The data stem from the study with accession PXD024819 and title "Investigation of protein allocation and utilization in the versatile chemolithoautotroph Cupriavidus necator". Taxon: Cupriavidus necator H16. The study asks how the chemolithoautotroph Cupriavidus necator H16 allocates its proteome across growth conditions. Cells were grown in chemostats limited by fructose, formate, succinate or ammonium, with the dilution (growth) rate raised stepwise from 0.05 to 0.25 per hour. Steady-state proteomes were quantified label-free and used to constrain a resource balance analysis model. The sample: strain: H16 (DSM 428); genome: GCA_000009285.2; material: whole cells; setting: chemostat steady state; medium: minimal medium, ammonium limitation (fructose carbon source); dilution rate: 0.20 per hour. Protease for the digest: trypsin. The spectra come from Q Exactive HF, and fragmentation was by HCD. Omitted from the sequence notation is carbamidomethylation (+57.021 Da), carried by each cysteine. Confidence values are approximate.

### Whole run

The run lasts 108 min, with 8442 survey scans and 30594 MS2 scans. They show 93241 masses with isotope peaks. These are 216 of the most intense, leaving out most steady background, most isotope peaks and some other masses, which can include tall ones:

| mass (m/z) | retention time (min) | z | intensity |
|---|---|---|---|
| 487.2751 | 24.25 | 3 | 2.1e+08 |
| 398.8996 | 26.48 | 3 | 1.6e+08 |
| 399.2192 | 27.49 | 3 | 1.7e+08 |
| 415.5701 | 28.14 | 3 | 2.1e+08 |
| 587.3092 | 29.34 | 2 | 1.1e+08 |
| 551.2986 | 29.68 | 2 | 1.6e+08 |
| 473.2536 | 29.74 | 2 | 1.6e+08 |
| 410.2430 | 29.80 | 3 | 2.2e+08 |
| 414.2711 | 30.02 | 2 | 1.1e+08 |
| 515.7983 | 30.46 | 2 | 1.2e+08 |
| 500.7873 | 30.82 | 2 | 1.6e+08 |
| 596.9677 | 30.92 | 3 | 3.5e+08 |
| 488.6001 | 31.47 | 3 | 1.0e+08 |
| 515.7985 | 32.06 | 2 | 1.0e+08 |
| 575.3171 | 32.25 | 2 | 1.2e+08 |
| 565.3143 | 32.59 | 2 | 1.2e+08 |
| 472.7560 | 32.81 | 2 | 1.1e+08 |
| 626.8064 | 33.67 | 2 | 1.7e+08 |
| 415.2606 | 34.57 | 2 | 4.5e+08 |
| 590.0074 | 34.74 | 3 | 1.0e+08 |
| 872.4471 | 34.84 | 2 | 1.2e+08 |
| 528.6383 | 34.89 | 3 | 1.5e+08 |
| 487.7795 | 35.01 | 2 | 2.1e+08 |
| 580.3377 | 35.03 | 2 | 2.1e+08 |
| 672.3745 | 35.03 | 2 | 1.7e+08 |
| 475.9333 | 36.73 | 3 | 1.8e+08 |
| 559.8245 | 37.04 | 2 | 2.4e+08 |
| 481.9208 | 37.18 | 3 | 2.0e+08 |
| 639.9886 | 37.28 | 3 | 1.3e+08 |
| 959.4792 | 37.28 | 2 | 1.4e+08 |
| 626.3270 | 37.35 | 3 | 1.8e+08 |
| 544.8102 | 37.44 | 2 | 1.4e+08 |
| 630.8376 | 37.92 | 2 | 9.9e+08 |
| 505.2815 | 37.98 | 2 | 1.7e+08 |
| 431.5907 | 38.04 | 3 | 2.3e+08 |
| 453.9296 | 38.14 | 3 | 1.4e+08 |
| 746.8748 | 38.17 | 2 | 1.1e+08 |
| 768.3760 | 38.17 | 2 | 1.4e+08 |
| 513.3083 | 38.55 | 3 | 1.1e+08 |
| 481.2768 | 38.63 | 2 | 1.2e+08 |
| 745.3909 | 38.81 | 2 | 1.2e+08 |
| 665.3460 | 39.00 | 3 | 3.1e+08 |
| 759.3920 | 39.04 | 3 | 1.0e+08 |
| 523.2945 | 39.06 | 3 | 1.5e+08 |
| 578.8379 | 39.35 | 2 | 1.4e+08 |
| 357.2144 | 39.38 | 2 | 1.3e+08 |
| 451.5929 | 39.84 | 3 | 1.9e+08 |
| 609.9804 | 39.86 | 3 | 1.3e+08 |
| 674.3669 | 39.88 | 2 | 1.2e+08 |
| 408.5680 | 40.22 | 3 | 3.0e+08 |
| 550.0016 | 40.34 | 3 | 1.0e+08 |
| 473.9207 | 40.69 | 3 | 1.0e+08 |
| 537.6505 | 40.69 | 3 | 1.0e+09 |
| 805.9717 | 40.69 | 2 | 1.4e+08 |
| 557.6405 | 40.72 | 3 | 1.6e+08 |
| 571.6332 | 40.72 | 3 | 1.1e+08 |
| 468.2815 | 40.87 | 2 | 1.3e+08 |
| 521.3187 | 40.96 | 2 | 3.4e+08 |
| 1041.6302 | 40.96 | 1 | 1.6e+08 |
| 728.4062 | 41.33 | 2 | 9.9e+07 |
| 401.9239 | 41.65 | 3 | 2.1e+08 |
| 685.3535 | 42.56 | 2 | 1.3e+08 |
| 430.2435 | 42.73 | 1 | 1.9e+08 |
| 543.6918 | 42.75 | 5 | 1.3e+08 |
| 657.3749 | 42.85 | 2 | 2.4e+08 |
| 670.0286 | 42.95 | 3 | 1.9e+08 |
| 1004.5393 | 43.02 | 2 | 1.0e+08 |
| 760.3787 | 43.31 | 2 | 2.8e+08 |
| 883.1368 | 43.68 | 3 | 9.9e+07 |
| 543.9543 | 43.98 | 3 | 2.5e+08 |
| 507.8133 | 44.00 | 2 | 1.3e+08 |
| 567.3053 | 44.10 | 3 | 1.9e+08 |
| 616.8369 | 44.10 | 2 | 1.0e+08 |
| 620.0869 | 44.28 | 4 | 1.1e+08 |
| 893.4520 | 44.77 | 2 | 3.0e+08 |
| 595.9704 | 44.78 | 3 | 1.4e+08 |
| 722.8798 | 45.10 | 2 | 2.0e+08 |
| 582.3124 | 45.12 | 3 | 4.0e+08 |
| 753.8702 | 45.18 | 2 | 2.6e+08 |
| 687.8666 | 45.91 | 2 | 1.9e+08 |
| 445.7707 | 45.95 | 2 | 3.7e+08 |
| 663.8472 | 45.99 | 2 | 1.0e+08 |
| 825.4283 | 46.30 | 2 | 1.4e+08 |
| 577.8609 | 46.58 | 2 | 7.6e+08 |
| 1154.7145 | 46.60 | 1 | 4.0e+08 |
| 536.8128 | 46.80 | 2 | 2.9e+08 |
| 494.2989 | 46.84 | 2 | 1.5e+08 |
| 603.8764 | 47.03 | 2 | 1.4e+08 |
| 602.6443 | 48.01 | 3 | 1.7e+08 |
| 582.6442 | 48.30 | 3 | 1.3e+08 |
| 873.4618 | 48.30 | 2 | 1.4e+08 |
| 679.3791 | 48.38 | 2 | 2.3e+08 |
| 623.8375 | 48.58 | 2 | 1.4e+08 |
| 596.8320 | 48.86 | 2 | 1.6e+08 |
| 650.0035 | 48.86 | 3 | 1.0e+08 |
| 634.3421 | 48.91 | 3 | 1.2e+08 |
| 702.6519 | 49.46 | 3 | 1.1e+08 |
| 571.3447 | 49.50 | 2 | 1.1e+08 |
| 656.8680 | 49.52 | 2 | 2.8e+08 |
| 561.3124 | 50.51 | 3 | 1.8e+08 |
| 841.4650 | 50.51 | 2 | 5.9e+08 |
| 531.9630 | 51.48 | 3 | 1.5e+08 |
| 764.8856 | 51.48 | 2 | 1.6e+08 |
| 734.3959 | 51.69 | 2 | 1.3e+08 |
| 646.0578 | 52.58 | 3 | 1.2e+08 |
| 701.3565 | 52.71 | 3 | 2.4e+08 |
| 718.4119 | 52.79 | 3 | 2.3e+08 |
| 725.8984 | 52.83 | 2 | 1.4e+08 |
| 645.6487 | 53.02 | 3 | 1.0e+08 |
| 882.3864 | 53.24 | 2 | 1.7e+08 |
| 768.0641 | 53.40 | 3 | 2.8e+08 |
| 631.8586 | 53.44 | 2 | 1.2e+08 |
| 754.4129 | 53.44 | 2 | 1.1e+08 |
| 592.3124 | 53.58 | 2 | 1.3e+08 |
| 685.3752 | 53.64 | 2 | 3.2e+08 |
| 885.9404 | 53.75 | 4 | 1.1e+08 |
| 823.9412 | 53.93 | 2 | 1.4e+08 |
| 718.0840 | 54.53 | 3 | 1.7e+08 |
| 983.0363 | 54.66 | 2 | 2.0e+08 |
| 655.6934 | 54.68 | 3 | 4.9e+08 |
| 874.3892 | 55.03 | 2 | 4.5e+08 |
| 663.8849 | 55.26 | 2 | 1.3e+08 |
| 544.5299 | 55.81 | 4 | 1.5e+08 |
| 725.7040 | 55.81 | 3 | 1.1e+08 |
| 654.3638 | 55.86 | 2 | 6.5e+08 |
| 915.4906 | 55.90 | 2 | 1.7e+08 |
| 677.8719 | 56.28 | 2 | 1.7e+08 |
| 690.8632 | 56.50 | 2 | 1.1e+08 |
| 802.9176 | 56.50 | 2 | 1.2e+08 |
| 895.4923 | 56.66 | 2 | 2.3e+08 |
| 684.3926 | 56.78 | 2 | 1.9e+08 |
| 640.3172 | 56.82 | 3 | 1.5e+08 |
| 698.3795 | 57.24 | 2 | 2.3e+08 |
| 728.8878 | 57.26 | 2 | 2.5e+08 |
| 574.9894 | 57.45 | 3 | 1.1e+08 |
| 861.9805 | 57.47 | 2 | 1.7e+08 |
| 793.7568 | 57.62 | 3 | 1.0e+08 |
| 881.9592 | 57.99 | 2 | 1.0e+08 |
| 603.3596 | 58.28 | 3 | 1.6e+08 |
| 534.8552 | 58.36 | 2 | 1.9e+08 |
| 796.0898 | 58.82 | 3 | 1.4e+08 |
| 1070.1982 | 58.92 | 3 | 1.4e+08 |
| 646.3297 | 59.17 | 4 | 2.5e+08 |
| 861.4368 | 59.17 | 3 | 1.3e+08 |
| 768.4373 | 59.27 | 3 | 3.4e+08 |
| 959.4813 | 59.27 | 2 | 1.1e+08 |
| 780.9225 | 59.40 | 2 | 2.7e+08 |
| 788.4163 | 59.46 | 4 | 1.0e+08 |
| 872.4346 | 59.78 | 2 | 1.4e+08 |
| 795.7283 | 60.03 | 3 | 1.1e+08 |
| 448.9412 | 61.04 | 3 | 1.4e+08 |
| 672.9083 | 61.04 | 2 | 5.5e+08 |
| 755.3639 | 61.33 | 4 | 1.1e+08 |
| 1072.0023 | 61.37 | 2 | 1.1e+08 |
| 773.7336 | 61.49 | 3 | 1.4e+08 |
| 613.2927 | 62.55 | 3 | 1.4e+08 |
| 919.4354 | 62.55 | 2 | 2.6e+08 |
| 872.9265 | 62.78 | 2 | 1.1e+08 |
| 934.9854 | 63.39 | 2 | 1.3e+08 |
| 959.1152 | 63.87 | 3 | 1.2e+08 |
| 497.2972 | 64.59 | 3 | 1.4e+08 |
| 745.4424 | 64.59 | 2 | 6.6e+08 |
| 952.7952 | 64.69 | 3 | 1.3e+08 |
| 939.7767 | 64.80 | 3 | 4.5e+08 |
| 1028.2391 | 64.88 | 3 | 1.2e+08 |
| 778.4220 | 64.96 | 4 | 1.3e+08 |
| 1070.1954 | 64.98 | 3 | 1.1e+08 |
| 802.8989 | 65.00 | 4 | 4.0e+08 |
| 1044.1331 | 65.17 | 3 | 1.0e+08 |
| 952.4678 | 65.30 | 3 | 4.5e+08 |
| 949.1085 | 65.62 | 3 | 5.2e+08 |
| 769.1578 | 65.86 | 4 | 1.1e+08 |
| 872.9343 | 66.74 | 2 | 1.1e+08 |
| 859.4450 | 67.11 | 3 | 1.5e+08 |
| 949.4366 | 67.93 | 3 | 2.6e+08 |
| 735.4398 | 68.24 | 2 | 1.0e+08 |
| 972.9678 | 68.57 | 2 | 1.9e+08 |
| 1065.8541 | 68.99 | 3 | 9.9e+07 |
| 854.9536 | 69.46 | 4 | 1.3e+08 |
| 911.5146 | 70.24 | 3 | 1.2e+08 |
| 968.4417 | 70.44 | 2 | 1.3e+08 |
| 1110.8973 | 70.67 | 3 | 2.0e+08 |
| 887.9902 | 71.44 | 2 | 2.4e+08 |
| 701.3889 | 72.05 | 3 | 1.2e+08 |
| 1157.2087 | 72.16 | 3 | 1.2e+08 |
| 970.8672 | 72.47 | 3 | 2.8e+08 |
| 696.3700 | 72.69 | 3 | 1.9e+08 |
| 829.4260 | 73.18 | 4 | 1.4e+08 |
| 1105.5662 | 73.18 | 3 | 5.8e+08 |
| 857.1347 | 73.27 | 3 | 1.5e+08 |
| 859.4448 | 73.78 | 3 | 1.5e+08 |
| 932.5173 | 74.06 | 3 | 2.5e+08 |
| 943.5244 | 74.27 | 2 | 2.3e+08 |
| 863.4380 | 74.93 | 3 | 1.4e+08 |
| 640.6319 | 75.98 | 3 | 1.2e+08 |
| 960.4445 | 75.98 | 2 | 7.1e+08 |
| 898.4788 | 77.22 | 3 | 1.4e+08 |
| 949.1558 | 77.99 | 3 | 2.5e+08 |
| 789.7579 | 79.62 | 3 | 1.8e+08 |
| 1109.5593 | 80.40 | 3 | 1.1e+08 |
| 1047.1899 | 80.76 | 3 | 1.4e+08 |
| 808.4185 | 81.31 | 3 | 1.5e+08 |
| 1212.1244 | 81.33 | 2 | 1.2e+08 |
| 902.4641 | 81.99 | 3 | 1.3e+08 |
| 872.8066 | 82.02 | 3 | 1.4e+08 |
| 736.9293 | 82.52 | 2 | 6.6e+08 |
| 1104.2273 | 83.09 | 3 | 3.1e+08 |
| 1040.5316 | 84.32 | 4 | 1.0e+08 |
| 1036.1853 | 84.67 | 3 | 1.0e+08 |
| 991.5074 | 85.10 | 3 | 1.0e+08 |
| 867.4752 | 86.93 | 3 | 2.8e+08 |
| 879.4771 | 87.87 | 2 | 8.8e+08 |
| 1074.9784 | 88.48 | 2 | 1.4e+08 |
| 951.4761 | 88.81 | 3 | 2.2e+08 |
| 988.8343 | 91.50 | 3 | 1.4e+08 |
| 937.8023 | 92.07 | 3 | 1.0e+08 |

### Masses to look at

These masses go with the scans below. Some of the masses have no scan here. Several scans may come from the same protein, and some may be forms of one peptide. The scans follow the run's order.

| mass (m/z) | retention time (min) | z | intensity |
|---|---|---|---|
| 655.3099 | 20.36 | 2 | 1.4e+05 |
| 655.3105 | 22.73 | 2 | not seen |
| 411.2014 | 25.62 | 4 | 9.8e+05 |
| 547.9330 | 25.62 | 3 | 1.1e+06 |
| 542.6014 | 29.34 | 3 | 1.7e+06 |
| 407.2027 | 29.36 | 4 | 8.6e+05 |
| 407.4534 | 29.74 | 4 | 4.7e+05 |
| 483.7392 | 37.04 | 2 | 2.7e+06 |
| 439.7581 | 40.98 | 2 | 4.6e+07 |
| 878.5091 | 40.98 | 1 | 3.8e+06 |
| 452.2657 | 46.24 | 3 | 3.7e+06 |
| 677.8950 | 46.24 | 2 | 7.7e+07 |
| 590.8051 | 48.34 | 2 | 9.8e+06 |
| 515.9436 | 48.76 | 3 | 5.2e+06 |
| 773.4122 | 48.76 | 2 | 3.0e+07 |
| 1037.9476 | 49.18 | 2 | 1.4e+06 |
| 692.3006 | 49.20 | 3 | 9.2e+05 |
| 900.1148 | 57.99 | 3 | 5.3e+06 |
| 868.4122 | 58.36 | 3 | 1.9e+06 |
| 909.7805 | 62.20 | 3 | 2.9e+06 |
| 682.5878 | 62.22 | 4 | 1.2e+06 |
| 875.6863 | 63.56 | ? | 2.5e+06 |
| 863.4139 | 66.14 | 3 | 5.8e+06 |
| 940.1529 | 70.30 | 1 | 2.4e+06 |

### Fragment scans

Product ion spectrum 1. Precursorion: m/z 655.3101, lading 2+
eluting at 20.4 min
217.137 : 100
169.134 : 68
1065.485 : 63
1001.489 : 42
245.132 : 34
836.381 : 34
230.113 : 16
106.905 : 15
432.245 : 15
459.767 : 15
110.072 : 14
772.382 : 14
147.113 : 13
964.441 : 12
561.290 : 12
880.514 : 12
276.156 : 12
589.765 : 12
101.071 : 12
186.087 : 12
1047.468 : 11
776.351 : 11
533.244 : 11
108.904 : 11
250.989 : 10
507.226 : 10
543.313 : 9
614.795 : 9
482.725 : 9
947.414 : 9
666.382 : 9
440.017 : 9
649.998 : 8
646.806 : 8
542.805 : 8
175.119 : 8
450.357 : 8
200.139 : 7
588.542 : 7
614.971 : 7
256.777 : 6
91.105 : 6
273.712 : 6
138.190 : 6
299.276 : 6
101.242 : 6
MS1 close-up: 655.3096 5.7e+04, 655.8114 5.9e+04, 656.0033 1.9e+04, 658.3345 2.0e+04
What each peak is: 147.11: y1 +K, 276.16: y2 +E, 432.25: y4 +GV, 561.29: y5 +E, 836.38: y7 +M(+15.99)Q, 964.44: y8 +Q, 482.73: y8++, 1065.49: y9 +T, 533.24: y9++, 245.13: b2 +IM, 772.38: y7-CH4SO, 947.41: y8-NH3, 1001.49: y9-CH4SO, 1047.47: y9-H2O, 589.77: y10-H2O++, 217.14: a2, 230.11: int TQ, 101.07: immonium Q
Assignment: IMTQM(+15.99)QEGVEK
Match confidence: 0.99

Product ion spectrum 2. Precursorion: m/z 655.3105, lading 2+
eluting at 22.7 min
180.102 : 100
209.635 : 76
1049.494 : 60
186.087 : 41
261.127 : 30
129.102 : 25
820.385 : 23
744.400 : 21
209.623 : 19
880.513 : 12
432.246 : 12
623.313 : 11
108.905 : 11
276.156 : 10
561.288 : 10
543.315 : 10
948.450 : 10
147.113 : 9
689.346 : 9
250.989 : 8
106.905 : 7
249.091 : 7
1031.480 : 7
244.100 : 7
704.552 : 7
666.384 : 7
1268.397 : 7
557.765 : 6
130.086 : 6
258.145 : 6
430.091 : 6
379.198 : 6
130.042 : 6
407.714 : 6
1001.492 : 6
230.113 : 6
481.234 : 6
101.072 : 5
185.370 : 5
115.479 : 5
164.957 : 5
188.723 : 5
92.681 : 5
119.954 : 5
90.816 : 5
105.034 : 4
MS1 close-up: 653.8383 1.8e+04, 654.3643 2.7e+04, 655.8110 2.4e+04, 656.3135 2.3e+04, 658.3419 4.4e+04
The same precursor as scan 1, but 2 min later. A modification may sit on another residue here, which would move the fragments between the two sites. Shared peaks include scan 1's y1, y2, y4 and y5.
What each peak is: 147.11: y1 +K, 276.16: y2 +E, 432.25: y4 +GV, 561.29: y5 +E, 689.35: y6 +Q, 820.39: y7 +M, 948.45: y8 +Q, 1049.49: y9 +T, 261.13: b2 +IM(+15.99), 129.10: y1-H2O, 130.09: y1-NH3, 258.15: y2-H2O, 1031.48: y9-H2O, 623.31: prec-CH4SO++, 101.07: immonium Q
Assignment: IM(+15.99)TQMQEGVEK
Match confidence: 0.99

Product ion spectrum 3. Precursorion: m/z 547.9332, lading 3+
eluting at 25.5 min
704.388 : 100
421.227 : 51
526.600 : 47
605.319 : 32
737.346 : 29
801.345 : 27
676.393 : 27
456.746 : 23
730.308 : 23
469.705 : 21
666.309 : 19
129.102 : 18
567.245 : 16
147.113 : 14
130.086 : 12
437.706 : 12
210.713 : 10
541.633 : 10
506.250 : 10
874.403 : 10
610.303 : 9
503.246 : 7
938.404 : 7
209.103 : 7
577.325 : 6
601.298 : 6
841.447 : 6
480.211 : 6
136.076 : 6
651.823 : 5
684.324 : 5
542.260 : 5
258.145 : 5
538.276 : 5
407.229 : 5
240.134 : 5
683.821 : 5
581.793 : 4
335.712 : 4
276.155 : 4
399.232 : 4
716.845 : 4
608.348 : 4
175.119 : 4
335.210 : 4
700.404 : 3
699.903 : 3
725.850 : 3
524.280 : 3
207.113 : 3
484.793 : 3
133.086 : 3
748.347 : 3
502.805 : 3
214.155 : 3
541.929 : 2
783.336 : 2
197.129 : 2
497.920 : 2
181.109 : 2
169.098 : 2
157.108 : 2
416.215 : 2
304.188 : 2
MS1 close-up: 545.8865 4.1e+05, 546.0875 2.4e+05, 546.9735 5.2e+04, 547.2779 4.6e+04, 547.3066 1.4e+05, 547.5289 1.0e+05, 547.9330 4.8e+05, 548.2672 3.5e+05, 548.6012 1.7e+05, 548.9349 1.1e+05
What each peak is: 147.11: y1 +K, 276.16: y2 +E, 480.21: y4 +GM(+15.99), 567.25: y5 +S, 730.31: y6 +Y, 801.35: y7 +A, 938.40: y8 +H, 469.71: y8++, 506.25: b3 +RWY, 605.32: b4 +V, 704.39: b5 +V, 841.45: b6 +H, 421.23: b6++, 456.75: b7++ +A, 538.28: b8++ +Y, 581.79: b9++ +S, 610.30: b10++ +G, 683.82: b11++ +M(+15.99), 748.35: b12++ +E, 129.10: y1-H2O, 130.09: y1-NH3, 258.15: y2-H2O, 416.22: y4-CH4SO, 503.25: y5-CH4SO, 666.31: y6-CH4SO, 737.35: y7-CH4SO, 783.34: y7-H2O, 874.40: y8-CH4SO, 437.71: y8-CH4SO++, 601.30: b10-H2O++, 577.33: a4, 676.39: a5, 526.60: prec-CH4SO+++, 541.93: prec-H2O+++, 542.26: prec-NH3+++, 181.11: int HA-CO, 209.10: int HA, 136.08: immonium Y, 684.32: b11++ 13C
Assignment: RWYVVHAYSGM(+15.99)EK
Match confidence: 0.99

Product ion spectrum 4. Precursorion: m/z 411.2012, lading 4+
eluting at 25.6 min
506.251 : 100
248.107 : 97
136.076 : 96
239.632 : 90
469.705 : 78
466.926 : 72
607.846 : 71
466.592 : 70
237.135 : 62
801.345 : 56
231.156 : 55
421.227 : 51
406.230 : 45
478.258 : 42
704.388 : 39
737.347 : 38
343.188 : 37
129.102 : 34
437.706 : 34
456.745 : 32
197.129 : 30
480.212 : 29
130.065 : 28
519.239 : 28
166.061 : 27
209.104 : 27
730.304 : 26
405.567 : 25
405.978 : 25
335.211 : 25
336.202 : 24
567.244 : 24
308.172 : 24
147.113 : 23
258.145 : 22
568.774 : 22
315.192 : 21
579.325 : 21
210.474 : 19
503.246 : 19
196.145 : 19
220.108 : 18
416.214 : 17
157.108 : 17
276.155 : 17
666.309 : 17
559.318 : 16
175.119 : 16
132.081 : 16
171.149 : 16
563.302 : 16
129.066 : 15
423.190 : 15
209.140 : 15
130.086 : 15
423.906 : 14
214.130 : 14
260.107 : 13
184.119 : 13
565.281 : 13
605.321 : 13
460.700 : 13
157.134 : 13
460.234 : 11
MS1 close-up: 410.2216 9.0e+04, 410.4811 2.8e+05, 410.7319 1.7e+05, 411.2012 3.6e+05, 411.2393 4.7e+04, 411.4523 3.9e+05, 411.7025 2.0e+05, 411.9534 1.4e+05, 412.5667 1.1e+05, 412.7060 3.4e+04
Same neutral mass as scan 3, in a different charge state and at about the same time. The peaks in common include scan 3's b7++, y1, y2, y4, y5, y6, y7 and y8++.
What each peak is: 147.11: y1 +K, 276.16: y2 +E, 423.19: y3 +M(+15.99), 480.21: y4 +G, 567.24: y5 +S, 730.30: y6 +Y, 801.35: y7 +A, 469.71: y8++ +H, 519.24: y9++ +V, 568.77: y10++ +V, 343.19: b2 +RW, 506.25: b3 +Y, 605.32: b4 +V, 704.39: b5 +V, 421.23: b6++ +H, 456.75: b7++ +A, 129.10: y1-H2O, 130.09: y1-NH3, 258.15: y2-H2O, 416.21: y4-CH4SO, 503.25: y5-CH4SO, 666.31: y6-CH4SO, 737.35: y7-CH4SO, 437.71: y8-CH4SO++, 460.70: y8-H2O++, 315.19: a2, 478.26: a3, 308.17: int VHA, 336.20: int VVH, 136.08: immonium Y
Assignment: RWYVVHAYSGM(+15.99)EK
Match confidence: 0.99

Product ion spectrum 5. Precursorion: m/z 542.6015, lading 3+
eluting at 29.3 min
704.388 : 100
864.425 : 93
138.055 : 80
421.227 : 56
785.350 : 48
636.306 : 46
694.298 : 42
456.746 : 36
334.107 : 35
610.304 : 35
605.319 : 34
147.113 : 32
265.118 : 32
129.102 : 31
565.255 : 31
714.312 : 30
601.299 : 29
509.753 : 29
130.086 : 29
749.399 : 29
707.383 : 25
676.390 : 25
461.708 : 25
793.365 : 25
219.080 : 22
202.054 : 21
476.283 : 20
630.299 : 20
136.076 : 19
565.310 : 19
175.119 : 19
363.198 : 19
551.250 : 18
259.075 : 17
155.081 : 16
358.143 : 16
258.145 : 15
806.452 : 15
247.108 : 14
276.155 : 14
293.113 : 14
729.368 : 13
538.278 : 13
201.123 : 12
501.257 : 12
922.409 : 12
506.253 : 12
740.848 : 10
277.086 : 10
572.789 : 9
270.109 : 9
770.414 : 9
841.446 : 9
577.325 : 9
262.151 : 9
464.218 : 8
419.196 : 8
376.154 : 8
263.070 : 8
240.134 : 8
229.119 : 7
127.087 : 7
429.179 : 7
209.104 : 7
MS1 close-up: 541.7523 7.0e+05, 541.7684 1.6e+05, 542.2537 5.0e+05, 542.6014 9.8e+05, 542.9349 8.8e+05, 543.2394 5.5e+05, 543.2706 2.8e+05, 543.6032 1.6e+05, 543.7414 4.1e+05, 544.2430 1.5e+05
Relative to scan 4, the neutral mass is about 15.99 Da lighter. Recurring here: scan 4's b3, b4, b5, b6++, b7++, y1 and y2. Shifted by that mass, divided by the ion's charge: that scan's y4 to 464.22, y5 to 551.25, y6 to 714.31, y7 to 785.35, y8++ to 461.71.
What each peak is: 147.11: y1 +K, 276.16: y2 +E, 464.22: y4 +GM, 551.25: y5 +S, 714.31: y6 +Y, 785.35: y7 +A, 922.41: y8 +H, 461.71: y8++, 506.25: b3 +RWY, 605.32: b4 +V, 704.39: b5 +V, 841.45: b6 +H, 421.23: b6++, 456.75: b7++ +A, 538.28: b8++ +Y, 610.30: b10++ +SG, 129.10: y1-H2O, 130.09: y1-NH3, 258.15: y2-H2O, 572.79: b9-H2O++, 601.30: b10-H2O++, 577.33: a4, 676.39: a5, 136.08: immonium Y
Assignment: RWYVVHAYSGMEK
Match confidence: 0.99
Further peaks fit a co-eluting peptide: AM(+15.99)DLCLTSR (2+, m/z 541.75): 175.12: y1, 219.08: b2, 262.15: y2, 334.11: b3, 363.20: y3, 476.28: y4, 749.40: y6, 864.43: y7

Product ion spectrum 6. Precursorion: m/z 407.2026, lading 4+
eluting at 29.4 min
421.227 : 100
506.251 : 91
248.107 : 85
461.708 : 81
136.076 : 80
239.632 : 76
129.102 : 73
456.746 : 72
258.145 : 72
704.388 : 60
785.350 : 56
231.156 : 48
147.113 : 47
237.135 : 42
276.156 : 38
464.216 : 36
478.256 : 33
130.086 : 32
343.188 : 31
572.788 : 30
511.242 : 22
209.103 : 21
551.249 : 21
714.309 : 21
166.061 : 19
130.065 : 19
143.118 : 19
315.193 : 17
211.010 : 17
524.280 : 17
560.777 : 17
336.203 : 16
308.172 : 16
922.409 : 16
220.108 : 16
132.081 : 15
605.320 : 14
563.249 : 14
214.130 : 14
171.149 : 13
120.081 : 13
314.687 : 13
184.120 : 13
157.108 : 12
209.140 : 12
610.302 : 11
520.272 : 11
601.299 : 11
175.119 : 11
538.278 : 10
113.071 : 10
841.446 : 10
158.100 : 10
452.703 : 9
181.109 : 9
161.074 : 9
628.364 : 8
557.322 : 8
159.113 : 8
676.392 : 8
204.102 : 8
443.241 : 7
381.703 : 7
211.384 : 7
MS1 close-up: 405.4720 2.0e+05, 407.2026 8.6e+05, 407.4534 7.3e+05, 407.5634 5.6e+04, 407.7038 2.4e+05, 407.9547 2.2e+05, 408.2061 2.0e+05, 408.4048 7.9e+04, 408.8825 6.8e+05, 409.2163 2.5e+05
The same neutral mass as scan 5, at another charge and at about the same time. Shared peaks include that scan's y1, y2, y4, y5, y6, y7, y8 and y8++.
What each peak is: 147.11: y1 +K, 276.16: y2 +E, 204.10: y3++ +M, 464.22: y4 +G, 551.25: y5 +S, 714.31: y6 +Y, 785.35: y7 +A, 922.41: y8 +H, 461.71: y8++, 511.24: y9++ +V, 560.78: y10++ +V, 343.19: b2 +RW, 506.25: b3 +Y, 605.32: b4 +V, 704.39: b5 +V, 841.45: b6 +H, 421.23: b6++, 456.75: b7++ +A, 538.28: b8++ +Y, 610.30: b10++ +SG, 129.10: y1-H2O, 130.09: y1-NH3, 258.15: y2-H2O, 452.70: y8-H2O++, 572.79: b9-H2O++, 601.30: b10-H2O++, 315.19: a2, 478.26: a3, 676.39: a5, 181.11: int HA-CO, 209.10: int HA, 209.14: int VH-CO, 237.14: int VH, 308.17: int VHA, 336.20: int VVH, 136.08: immonium Y
Assignment: RWYVVHAYSGMEK
Match confidence: 0.99

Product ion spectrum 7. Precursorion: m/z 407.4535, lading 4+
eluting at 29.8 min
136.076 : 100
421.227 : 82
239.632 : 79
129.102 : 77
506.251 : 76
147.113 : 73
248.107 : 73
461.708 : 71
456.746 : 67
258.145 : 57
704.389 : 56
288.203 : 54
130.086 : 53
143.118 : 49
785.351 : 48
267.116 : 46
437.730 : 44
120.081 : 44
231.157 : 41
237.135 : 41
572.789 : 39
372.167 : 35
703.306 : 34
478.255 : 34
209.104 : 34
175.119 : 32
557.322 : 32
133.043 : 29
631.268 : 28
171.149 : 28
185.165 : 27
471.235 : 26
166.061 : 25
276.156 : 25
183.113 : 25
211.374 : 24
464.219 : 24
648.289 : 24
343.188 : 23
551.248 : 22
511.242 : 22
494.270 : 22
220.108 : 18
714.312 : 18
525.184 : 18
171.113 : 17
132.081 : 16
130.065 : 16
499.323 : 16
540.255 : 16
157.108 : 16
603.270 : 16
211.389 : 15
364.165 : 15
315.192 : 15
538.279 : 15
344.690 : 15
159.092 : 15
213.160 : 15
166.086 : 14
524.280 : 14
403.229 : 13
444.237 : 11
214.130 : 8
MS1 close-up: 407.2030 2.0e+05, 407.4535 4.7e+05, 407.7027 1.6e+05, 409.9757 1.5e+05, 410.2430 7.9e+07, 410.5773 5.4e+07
What each peak is: 147.11: y1 +K, 276.16: y2 +E, 464.22: y4 +GM, 551.25: y5 +S, 714.31: y6 +Y, 785.35: y7 +A, 461.71: y8++ +H, 511.24: y9++ +V, 343.19: b2 +RW, 506.25: b3 +Y, 704.39: b5 +VV, 421.23: b6++ +H, 456.75: b7++ +A, 538.28: b8++ +Y, 129.10: y1-H2O, 130.09: y1-NH3, 258.15: y2-H2O, 572.79: b9-H2O++, 315.19: a2, 478.26: a3, 209.10: int HA, 237.14: int VH, 372.17: int HAY, 471.24: int VHAY, 136.08: immonium Y, 159.09: immonium W
Assignment: RWYVVHAYSGMEK picked at isotope +1
Match confidence: 0.99

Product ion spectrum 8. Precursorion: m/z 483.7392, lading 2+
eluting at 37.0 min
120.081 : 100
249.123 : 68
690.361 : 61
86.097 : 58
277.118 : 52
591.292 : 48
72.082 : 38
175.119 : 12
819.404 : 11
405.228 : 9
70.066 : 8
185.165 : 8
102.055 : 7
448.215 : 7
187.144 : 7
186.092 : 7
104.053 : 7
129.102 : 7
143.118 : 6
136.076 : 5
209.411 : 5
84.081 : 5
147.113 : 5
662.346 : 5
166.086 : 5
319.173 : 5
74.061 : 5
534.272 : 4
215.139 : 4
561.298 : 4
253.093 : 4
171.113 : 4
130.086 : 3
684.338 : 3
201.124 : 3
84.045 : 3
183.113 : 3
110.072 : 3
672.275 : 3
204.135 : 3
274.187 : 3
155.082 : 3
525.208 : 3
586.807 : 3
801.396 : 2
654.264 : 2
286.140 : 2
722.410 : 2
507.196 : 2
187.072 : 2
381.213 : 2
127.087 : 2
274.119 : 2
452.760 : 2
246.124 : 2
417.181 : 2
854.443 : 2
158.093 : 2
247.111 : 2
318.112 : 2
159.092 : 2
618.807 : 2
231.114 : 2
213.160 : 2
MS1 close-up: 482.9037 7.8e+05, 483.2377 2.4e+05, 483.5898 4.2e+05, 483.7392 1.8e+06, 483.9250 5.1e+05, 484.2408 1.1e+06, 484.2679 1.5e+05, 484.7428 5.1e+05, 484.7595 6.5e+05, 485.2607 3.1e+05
What each peak is: 175.12: y1 +R, 274.19: y2 +V, 405.23: y3 +M, 534.27: y4 +E, 591.29: y5 +G, 690.36: y6 +V, 819.40: y7 +E, 277.12: b2 +FE, 158.09: y1-NH3, 801.40: y7-H2O, 249.12: a2, 187.07: int GE, 231.11: int MV, 286.14: int EVG, 318.11: int GEM, 417.18: int VGEM, 72.08: immonium V, 84.05: immonium E-H2O, 102.06: immonium E, 104.05: immonium M, 120.08: immonium F
Assignment: FEVGEMVR
Match confidence: 0.99

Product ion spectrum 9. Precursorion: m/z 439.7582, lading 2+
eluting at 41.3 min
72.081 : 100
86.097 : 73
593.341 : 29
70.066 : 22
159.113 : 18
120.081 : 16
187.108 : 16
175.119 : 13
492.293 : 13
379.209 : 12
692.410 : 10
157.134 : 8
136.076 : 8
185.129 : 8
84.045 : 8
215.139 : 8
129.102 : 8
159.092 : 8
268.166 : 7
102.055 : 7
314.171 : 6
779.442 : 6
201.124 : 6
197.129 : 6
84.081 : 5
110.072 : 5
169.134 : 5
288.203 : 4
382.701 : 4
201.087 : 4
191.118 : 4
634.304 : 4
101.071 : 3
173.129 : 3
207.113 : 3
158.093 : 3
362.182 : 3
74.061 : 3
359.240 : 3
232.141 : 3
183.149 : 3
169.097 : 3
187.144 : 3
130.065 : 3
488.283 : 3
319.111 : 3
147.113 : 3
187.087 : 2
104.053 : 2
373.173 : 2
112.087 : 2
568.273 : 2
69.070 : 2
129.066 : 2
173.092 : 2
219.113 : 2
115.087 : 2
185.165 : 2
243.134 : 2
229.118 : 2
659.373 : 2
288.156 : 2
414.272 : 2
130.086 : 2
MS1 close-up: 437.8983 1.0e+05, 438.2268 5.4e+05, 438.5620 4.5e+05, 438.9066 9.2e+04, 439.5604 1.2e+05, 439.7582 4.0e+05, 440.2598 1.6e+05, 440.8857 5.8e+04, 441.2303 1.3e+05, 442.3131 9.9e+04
What each peak is: 175.12: y1 +R, 232.14: y2 +G, 379.21: y3 +F, 492.29: y4 +I, 593.34: y5 +T, 692.41: y6 +V, 779.44: y7 +S, 187.11: b2 +VS, 158.09: y1-NH3, 362.18: y3-NH3, 169.10: b2-H2O, 268.17: b3-H2O, 159.11: a2, 173.13: int VT-CO, 187.14: int TI-CO, 197.13: int TI-H2O, 201.12: int VT, 215.14: int TI, 288.16: int SVT, 72.08: immonium V, 74.06: immonium T, 86.10: immonium L/I, 112.09: immonium R-NH3, 120.08: immonium F
Assignment: VSVTIFGR
Match confidence: 0.99

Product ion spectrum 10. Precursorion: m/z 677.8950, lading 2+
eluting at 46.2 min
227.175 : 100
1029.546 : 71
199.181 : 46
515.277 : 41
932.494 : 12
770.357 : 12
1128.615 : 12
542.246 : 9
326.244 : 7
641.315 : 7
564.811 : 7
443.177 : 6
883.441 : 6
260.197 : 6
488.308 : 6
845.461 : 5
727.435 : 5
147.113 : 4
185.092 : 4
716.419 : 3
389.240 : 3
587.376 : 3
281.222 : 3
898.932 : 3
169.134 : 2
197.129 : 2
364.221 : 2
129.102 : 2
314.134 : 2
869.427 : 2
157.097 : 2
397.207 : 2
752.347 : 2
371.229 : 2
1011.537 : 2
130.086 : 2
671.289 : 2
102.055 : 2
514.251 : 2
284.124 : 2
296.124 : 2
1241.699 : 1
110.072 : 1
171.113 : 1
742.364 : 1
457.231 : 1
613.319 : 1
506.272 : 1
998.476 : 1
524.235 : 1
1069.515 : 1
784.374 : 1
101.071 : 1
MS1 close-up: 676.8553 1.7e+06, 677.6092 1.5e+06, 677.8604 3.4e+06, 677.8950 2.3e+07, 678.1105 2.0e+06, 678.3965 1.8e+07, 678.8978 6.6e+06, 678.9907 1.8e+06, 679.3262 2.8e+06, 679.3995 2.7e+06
What each peak is: 147.11: y1 +K, 260.20: y2 +I, 389.24: y3 +E, 488.31: y4 +V, 587.38: y5 +V, 716.42: y6 +E, 845.46: y7 +E, 932.49: y8 +S, 1029.55: y9 +P, 515.28: y9++, 1128.62: y10 +V, 564.81: y10++, 1241.70: y11 +L, 227.18: b2 +IL, 326.24: b3 +V, 129.10: y1-H2O, 130.09: y1-NH3, 371.23: y3-H2O, 1011.54: y9-H2O, 506.27: y9-H2O++, 199.18: a2, 157.10: int PS-CO, 169.13: int VP-CO, 185.09: int PS, 197.13: int VP, 296.12: int PSE-H2O, 314.13: int PSE, 443.18: int PSEE, 457.23: int EEVV, 542.25: int PSEEV, 641.32: int PSEEVV, 102.06: immonium E
Assignment: ILVPSEEVVEIK
Match confidence: 0.99

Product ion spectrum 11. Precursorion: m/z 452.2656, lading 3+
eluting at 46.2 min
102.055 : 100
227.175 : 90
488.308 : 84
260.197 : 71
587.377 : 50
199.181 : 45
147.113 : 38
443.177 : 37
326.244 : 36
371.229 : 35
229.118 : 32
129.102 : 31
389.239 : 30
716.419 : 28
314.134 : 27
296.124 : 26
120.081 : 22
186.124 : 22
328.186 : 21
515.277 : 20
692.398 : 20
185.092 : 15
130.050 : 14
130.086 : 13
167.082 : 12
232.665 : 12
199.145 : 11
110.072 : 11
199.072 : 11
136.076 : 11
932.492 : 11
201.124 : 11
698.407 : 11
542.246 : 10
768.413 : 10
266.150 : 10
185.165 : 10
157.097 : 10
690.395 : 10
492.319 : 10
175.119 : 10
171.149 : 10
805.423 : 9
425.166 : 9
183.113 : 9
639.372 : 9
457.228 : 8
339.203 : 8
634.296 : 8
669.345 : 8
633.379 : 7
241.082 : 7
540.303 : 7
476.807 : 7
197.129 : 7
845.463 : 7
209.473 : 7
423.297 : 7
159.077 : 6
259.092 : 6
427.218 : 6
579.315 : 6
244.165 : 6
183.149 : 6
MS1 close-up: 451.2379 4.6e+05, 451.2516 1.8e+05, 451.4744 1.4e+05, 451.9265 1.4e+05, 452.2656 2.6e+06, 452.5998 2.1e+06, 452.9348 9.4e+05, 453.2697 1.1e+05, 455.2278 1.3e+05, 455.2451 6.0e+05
Same neutral mass as scan 10, at another charge and at about the same time. The peaks in common include scan 10's y2, y3, y4, y5, y6, y7, y8 and y9++.
What each peak is: 147.11: y1 +K, 260.20: y2 +I, 389.24: y3 +E, 488.31: y4 +V, 587.38: y5 +V, 716.42: y6 +E, 845.46: y7 +E, 932.49: y8 +S, 515.28: y9++ +P, 227.18: b2 +IL, 326.24: b3 +V, 423.30: b4 +P, 639.37: b6 +SE, 768.41: b7 +E, 129.10: y1-H2O, 130.09: y1-NH3, 371.23: y3-H2O, 698.41: y6-H2O, 492.32: b5-H2O, 199.18: a2, 157.10: int PS-CO, 167.08: int PS-H2O, 171.15: int VV-CO, 185.09: int PS, 197.13: int VP, 199.15: int VV, 201.12: int EV-CO, 229.12: int EV, 241.08: int EE-H2O, 259.09: int EE, 296.12: int PSE-H2O, 314.13: int PSE, 328.19: int EVV, 443.18: int PSEE, 457.23: int EEVV, 542.25: int PSEEV, 102.06: immonium E
Assignment: ILVPSEEVVEIK
Match confidence: 0.99

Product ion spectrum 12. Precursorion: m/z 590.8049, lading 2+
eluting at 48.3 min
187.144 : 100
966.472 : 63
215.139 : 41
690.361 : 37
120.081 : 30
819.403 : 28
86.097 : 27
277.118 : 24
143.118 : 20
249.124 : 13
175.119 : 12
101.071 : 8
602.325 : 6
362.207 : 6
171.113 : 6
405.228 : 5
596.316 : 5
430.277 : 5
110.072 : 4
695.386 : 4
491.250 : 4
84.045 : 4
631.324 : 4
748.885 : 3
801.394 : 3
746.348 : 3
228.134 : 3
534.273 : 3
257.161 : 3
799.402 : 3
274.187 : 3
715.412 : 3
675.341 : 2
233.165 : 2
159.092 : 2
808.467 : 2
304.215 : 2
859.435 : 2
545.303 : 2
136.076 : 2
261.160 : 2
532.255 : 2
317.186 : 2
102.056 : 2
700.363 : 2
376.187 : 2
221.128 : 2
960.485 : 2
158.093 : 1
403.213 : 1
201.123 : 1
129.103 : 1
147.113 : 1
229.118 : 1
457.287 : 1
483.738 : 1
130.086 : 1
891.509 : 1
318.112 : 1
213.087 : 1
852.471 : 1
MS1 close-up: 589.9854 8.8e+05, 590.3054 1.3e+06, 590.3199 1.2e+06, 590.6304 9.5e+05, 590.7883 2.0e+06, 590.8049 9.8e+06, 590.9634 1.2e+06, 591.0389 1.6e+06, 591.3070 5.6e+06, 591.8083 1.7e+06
Relative to scan 8, the neutral mass is about 214.13 Da heavier. Shared peaks include scan 8's y1, y2, y3, y4, y6 and y7. Moved by the same mass: that scan's b2 to 491.25 (b4 here).
What each peak is: 175.12: y1 +R, 274.19: y2 +V, 405.23: y3 +M, 534.27: y4 +E, 690.36: y6 +VG, 819.40: y7 +E, 966.47: y8 +F, 483.74: y8++, 215.14: b2 +TL, 362.21: b3 +F, 491.25: b4 +E, 158.09: y1-NH3, 257.16: y2-NH3, 801.39: y7-H2O, 187.14: a2, 201.12: int EV-CO, 229.12: int EV, 233.17: int LF-CO, 249.12: int FE-CO, 261.16: int LF, 277.12: int FE, 318.11: int GEM, 376.19: int FEV, 84.05: immonium E-H2O, 86.10: immonium L/I, 102.06: immonium E, 120.08: immonium F
Assignment: TLFEVGEMVR
Match confidence: 0.99

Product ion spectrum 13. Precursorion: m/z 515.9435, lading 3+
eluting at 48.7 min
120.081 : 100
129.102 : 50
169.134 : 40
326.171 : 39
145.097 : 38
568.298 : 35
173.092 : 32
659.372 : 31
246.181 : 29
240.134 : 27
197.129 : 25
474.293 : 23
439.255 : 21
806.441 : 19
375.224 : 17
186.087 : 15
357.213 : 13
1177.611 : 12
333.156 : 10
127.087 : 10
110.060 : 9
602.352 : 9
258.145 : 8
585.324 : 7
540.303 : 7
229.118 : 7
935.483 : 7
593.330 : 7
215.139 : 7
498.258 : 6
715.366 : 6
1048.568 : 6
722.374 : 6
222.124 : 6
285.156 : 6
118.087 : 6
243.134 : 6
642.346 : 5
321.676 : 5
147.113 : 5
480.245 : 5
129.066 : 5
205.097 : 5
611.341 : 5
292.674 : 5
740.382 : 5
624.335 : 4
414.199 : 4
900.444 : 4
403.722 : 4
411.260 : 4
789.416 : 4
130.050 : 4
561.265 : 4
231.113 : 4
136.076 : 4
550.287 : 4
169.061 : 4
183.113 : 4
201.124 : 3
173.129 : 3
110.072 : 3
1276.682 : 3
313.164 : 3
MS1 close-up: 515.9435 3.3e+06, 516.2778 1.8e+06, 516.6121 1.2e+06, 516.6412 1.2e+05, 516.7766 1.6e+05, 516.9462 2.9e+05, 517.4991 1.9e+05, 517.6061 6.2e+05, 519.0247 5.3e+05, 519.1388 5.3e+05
What each peak is: 118.09: y1 +V, 246.18: y2 +K, 375.22: y3 +E, 474.29: y4 +V, 602.35: y5 +Q, 659.37: y6 +G, 806.44: y7 +F, 403.72: y7++, 935.48: y8 +E, 1048.57: y9 +L, 1177.61: y10 +E, 1276.68: y11 +V, 173.09: b2 +AT, 498.26: b5 +PVE, 611.34: b6 +L, 740.38: b7 +E, 357.21: y3-H2O, 585.32: y5-NH3, 292.67: y5-H2O++, 642.35: y6-NH3, 321.68: y6-NH3++, 789.42: y7-NH3, 480.25: b5-H2O, 593.33: b6-H2O, 722.37: b7-H2O, 145.10: a2, 169.13: int PV-CO, 186.09: int GQ, 197.13: int PV, 201.12: int VE-CO, 205.10: int FG, 215.14: int EL-CO, 229.12: int VE, 240.13: int EK-H2O, 243.13: int EL, 258.15: int EK, 285.16: int GQV, 326.17: int PVE, 333.16: int FGQ, 414.20: int GQVE, 439.26: int PVEL, 568.30: int PVELE, 715.37: int PVELEF, 120.08: immonium F
Assignment: ATPVELEFGQVEKV
Match confidence: 0.99

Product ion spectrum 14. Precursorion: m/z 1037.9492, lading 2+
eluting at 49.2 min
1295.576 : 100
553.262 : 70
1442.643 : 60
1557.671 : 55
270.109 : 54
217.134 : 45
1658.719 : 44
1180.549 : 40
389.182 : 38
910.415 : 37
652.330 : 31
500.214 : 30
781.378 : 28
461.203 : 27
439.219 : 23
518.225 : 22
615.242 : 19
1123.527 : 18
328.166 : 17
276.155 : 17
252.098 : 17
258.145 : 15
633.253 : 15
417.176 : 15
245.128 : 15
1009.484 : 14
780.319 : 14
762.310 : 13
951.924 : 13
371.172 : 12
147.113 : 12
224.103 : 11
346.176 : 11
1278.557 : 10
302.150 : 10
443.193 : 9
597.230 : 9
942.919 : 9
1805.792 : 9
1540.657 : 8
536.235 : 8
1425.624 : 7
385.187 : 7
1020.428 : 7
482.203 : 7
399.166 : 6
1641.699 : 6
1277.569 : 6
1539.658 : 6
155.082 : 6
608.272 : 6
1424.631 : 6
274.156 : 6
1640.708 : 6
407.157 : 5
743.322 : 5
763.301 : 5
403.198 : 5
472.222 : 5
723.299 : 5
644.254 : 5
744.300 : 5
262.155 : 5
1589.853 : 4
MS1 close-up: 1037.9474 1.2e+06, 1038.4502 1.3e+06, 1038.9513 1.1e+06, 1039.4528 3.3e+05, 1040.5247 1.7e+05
What each peak is: 147.11: y1 +K, 276.16: y2 +E, 439.22: y3 +Y, 553.26: y4 +N, 652.33: y5 +V, 781.38: y6 +E, 910.42: y7 +E, 1009.48: y8 +V, 1123.53: y9 +N, 1180.55: y10 +G, 1295.58: y11 +N(+0.98), 1442.64: y12 +F, 1557.67: y13 +D, 1658.72: y14 +T, 1805.79: y15 +F, 951.92: y16++ +P, 270.11: b3 +DGP, 417.18: b4 +F, 518.23: b5 +T, 633.25: b6 +D, 780.32: b7 +F, 258.15: y2-H2O, 536.24: y4-NH3, 1277.57: y11-H2O, 1278.56: y11-NH3, 1424.63: y12-H2O, 1425.62: y12-NH3, 1539.66: y13-H2O, 1540.66: y13-NH3, 1640.71: y14-H2O, 1641.70: y14-NH3, 942.92: y16-H2O++, 252.10: b3-H2O, 399.17: b4-H2O, 500.21: b5-H2O, 615.24: b6-H2O, 762.31: b7-H2O, 389.18: a4, 155.08: int GP, 217.13: int PF-CO, 245.13: int PF, 302.15: int GPF, 328.17: int PFT-H2O, 346.18: int PFT, 403.20: int GPFT, 407.16: int NYE, 461.20: int PFTD, 608.27: int PFTDF, 723.30: int PFTDFN(+0.98)
Assignment: DGPFTDFN(+0.98)GNVEEVNYEK
Match confidence: 0.99

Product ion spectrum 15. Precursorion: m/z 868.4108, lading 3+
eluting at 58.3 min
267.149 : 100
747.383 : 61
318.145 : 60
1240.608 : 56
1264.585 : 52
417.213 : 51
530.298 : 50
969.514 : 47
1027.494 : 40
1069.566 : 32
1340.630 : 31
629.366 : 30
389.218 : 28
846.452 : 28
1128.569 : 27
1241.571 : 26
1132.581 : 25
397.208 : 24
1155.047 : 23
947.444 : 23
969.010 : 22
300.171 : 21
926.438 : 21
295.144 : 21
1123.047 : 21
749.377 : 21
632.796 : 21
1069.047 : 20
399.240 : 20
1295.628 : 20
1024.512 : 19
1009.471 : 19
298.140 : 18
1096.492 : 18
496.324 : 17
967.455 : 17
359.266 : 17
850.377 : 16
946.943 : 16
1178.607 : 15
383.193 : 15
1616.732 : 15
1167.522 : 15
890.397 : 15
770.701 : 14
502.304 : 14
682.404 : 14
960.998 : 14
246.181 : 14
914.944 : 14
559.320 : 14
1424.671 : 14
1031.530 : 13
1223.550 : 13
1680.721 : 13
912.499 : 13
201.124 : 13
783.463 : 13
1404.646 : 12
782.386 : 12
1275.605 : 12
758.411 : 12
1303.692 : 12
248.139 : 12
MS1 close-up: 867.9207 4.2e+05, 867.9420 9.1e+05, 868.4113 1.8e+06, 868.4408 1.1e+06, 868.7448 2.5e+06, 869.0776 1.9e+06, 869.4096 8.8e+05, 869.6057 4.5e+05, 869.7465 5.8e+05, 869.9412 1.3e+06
What each peak is: 246.18: y2 +VK, 359.27: y3 +L, 496.32: y4 +H, 682.40: y5 +W, 912.50: y7 +ET, 1128.57: y9 +TD, 1275.61: y10 +M(+15.99), 1404.65: y11 +E, 1680.72: y13 +EM(+15.99), 890.40: y14++ +V, 946.94: y15++ +L, 1155.05: y19++, 295.14: b2 +FF, 1616.73: y13-CH4SO, 914.94: y15-CH4SO++, 1123.05: y19-CH4SO++, 267.15: a2, 318.15: int PGY, 417.21: int PGYV, 530.30: int PGYVL, 629.37: int PGYVLV, 947.44: y15++ 13C
Assignment: FFPGYVLVEM(+15.99)EM(+15.99)TDETWHLVK
Match confidence: 0.99

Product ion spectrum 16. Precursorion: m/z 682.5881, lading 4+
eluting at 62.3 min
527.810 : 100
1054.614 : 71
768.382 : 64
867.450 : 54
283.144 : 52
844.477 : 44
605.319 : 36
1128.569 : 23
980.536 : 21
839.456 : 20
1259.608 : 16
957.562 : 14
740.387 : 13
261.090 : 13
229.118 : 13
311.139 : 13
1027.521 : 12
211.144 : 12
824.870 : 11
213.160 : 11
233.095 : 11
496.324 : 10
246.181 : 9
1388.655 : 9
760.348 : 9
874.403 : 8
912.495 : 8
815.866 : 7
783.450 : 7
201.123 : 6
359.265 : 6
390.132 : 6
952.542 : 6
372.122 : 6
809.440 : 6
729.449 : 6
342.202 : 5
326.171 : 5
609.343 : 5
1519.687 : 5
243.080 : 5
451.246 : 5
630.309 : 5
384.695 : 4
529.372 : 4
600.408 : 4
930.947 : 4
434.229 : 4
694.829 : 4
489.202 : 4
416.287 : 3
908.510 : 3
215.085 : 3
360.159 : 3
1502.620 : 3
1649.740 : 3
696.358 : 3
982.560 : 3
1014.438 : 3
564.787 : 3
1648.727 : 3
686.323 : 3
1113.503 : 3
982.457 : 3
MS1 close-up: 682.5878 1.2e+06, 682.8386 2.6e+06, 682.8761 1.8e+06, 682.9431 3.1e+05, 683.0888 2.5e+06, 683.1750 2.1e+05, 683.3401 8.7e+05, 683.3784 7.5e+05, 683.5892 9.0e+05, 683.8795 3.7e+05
Against scan 15, the neutral mass is about 124.11 Da heavier. The peaks in common include that scan's y2, y3, y4, y7 and y9.
What each peak is: 246.18: y2 +VK, 359.27: y3 +L, 496.32: y4 +H, 783.45: y6 +TW, 912.50: y7 +E, 1027.52: y8 +D, 1128.57: y9 +T, 564.79: y9++, 1259.61: y10 +M, 630.31: y10++, 1388.66: y11 +E, 694.83: y11++, 1519.69: y12 +M, 760.35: y12++, 1648.73: y13 +E, 824.87: y13++, 874.40: y14++ +V, 930.95: y15++ +L, 451.25: b3 +RFF, 605.32: b5 +PG, 768.38: b6 +Y, 384.70: b6++, 867.45: b7 +V, 434.23: b7++, 980.54: b8 +L, 686.32: y11-NH3++, 815.87: y13-H2O++, 740.39: a6, 839.46: a7, 952.54: a8, 201.12: int VE-CO, 213.16: int VL, 215.09: int MT-H2O, 229.12: int VE, 233.10: int MT, 243.08: int EM-H2O, 261.09: int EM, 342.20: int LVE, 360.16: int VEM, 372.12: int EME-H2O, 390.13: int EME, 489.20: int VEME, 1649.74: y13 13C
Assignment: RFFPGYVLVEMEMTDETWHLVK
Match confidence: 0.99
Further peaks fit a co-eluting peptide: FYPIDEALGLVK (2+, m/z 682.88): 311.14: b2, 416.29: y4, 529.37: y5, 600.41: y6, 729.45: y7, 844.48: y8, 957.56: y9, 1054.61: y10

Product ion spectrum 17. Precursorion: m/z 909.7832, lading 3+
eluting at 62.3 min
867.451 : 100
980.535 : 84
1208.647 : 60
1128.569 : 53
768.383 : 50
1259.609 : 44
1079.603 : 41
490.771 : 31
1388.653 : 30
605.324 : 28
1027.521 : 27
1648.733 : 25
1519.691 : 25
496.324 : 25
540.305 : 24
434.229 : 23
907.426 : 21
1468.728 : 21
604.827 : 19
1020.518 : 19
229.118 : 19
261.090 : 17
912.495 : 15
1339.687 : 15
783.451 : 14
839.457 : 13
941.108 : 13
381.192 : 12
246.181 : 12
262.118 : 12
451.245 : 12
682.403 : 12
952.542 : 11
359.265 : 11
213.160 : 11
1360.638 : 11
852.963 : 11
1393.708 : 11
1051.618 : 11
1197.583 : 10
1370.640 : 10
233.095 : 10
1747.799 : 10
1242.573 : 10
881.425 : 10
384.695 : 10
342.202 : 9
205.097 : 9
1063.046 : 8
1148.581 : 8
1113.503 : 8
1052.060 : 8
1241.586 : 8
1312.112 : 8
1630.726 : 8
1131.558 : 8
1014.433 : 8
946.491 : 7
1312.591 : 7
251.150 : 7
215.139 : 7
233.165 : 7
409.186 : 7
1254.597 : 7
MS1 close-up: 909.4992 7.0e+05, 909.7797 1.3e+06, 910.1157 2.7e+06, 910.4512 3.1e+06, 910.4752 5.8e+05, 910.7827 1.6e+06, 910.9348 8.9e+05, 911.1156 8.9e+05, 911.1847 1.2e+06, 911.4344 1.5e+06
Same neutral mass as scan 16, in a different charge state and at about the same time. Shared peaks include scan 16's y6, y7, y8, y9, y10, y11, y12 and y13.
What each peak is: 246.18: y2 +VK, 359.27: y3 +L, 496.32: y4 +H, 682.40: y5 +W, 783.45: y6 +T, 912.50: y7 +E, 1027.52: y8 +D, 1128.57: y9 +T, 1259.61: y10 +M, 1388.65: y11 +E, 1519.69: y12 +M, 1648.73: y13 +E, 1747.80: y14 +V, 451.25: b3 +RFF, 605.32: b5 +PG, 768.38: b6 +Y, 384.70: b6++, 867.45: b7 +V, 434.23: b7++, 980.54: b8 +L, 490.77: b8++, 1079.60: b9 +V, 540.31: b9++, 1208.65: b10 +E, 604.83: b10++, 1339.69: b11 +M, 1468.73: b12 +E, 1241.59: b20++, 1242.57: y10-NH3, 1370.64: y11-H2O, 1630.73: y13-H2O, 839.46: a7, 952.54: a8, 213.16: int VL, 229.12: int VE, 233.10: int MT, 251.15: int HL, 261.09: int EM, 342.20: int LVE
Assignment: RFFPGYVLVEMEMTDETWHLVK
Match confidence: 0.99

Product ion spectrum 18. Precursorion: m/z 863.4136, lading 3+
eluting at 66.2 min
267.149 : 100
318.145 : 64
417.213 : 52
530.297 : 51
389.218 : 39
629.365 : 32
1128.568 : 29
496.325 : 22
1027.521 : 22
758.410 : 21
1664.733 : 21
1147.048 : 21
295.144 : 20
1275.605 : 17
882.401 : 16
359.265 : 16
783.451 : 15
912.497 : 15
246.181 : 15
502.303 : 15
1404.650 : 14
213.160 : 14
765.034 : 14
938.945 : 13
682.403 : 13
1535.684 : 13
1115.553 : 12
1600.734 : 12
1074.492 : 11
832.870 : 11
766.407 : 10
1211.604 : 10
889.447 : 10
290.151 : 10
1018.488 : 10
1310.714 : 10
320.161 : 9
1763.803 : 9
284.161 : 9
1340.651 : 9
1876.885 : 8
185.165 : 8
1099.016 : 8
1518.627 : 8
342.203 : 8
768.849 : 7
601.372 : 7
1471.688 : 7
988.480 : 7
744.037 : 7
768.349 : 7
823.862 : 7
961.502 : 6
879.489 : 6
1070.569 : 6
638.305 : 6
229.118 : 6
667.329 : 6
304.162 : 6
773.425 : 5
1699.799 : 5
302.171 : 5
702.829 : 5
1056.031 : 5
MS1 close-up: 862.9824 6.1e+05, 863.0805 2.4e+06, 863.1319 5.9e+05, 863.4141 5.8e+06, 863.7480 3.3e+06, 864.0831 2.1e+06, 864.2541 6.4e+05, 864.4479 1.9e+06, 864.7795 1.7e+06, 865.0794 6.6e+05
What each peak is: 246.18: y2 +VK, 359.27: y3 +L, 496.33: y4 +H, 682.40: y5 +W, 783.45: y6 +T, 912.50: y7 +E, 1027.52: y8 +D, 1128.57: y9 +T, 1275.61: y10 +M(+15.99), 638.31: y10++, 1404.65: y11 +E, 702.83: y11++, 1535.68: y12 +M, 768.35: y12++, 1664.73: y13 +E, 832.87: y13++, 1763.80: y14 +V, 882.40: y14++, 1876.89: y15 +L, 938.95: y15++, 988.48: y16++ +V, 1147.05: y19++ +PGY, 765.03: y19+++, 295.14: b2 +FF, 1211.60: y10-CH4SO, 1340.65: y11-CH4SO, 1471.69: y12-CH4SO, 1600.73: y13-CH4SO, 823.86: y13-H2O++, 1699.80: y14-CH4SO, 267.15: a2, 185.17: int VL-CO, 213.16: int VL, 229.12: int VE, 318.15: int PGY, 320.16: int GYV, 342.20: int LVE, 417.21: int PGYV, 530.30: int PGYVL, 629.37: int PGYVLV, 768.85: y12++ 13C
Assignment: FFPGYVLVEMEM(+15.99)TDETWHLVK picked at isotope +1
Match confidence: 0.99

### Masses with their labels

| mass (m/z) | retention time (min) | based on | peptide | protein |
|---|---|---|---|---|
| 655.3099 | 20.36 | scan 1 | IMTQM(+15.99)QEGVEK | nusG |
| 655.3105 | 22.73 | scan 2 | IM(+15.99)TQMQEGVEK | nusG |
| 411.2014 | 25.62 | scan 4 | RWYVVHAYSGM(+15.99)EK | nusG |
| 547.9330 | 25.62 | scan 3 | RWYVVHAYSGM(+15.99)EK | nusG |
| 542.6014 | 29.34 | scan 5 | RWYVVHAYSGMEK | nusG |
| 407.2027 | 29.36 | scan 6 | RWYVVHAYSGMEK | nusG |
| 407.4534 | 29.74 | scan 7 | RWYVVHAYSGMEK picked at isotope +1 | nusG |
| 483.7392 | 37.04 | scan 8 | FEVGEMVR | nusG |
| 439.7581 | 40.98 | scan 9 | VSVTIFGR | nusG |
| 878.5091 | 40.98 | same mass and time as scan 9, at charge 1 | VSVTIFGR | nusG |
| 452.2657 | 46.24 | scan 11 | ILVPSEEVVEIK | nusG |
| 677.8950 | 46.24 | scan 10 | ILVPSEEVVEIK | nusG |
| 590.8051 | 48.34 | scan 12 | TLFEVGEMVR | nusG |
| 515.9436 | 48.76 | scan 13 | ATPVELEFGQVEKV | nusG |
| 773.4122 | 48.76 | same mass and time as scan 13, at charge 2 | ATPVELEFGQVEKV | nusG |
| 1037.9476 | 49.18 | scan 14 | DGPFTDFN(+0.98)GNVEEVNYEK | nusG |
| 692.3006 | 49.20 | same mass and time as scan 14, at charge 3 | DGPFTDFN(+0.98)GNVEEVNYEK | nusG |
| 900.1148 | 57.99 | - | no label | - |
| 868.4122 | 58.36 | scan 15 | FFPGYVLVEM(+15.99)EM(+15.99)TDETWHLVK | nusG |
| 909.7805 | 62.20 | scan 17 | RFFPGYVLVEMEMTDETWHLVK | nusG |
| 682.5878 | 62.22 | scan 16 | RFFPGYVLVEMEMTDETWHLVK | nusG |
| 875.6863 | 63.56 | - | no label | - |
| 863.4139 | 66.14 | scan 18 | FFPGYVLVEMEM(+15.99)TDETWHLVK picked at isotope +1 | nusG |
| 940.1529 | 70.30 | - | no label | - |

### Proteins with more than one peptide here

- Scans 1, 2, 3, 4, 5, 6, 7, 8, 9, 10, 11, 12, 13, 14, 15, 16, 17 and 18: 10 peptides of Transcription termination/antitermination protein NusG (nusG, Q0K601). These scans cover residues 20-32, 54-65, 75-96, 123-133, 138-147, 150-167 and 172-193 of its 193 residues.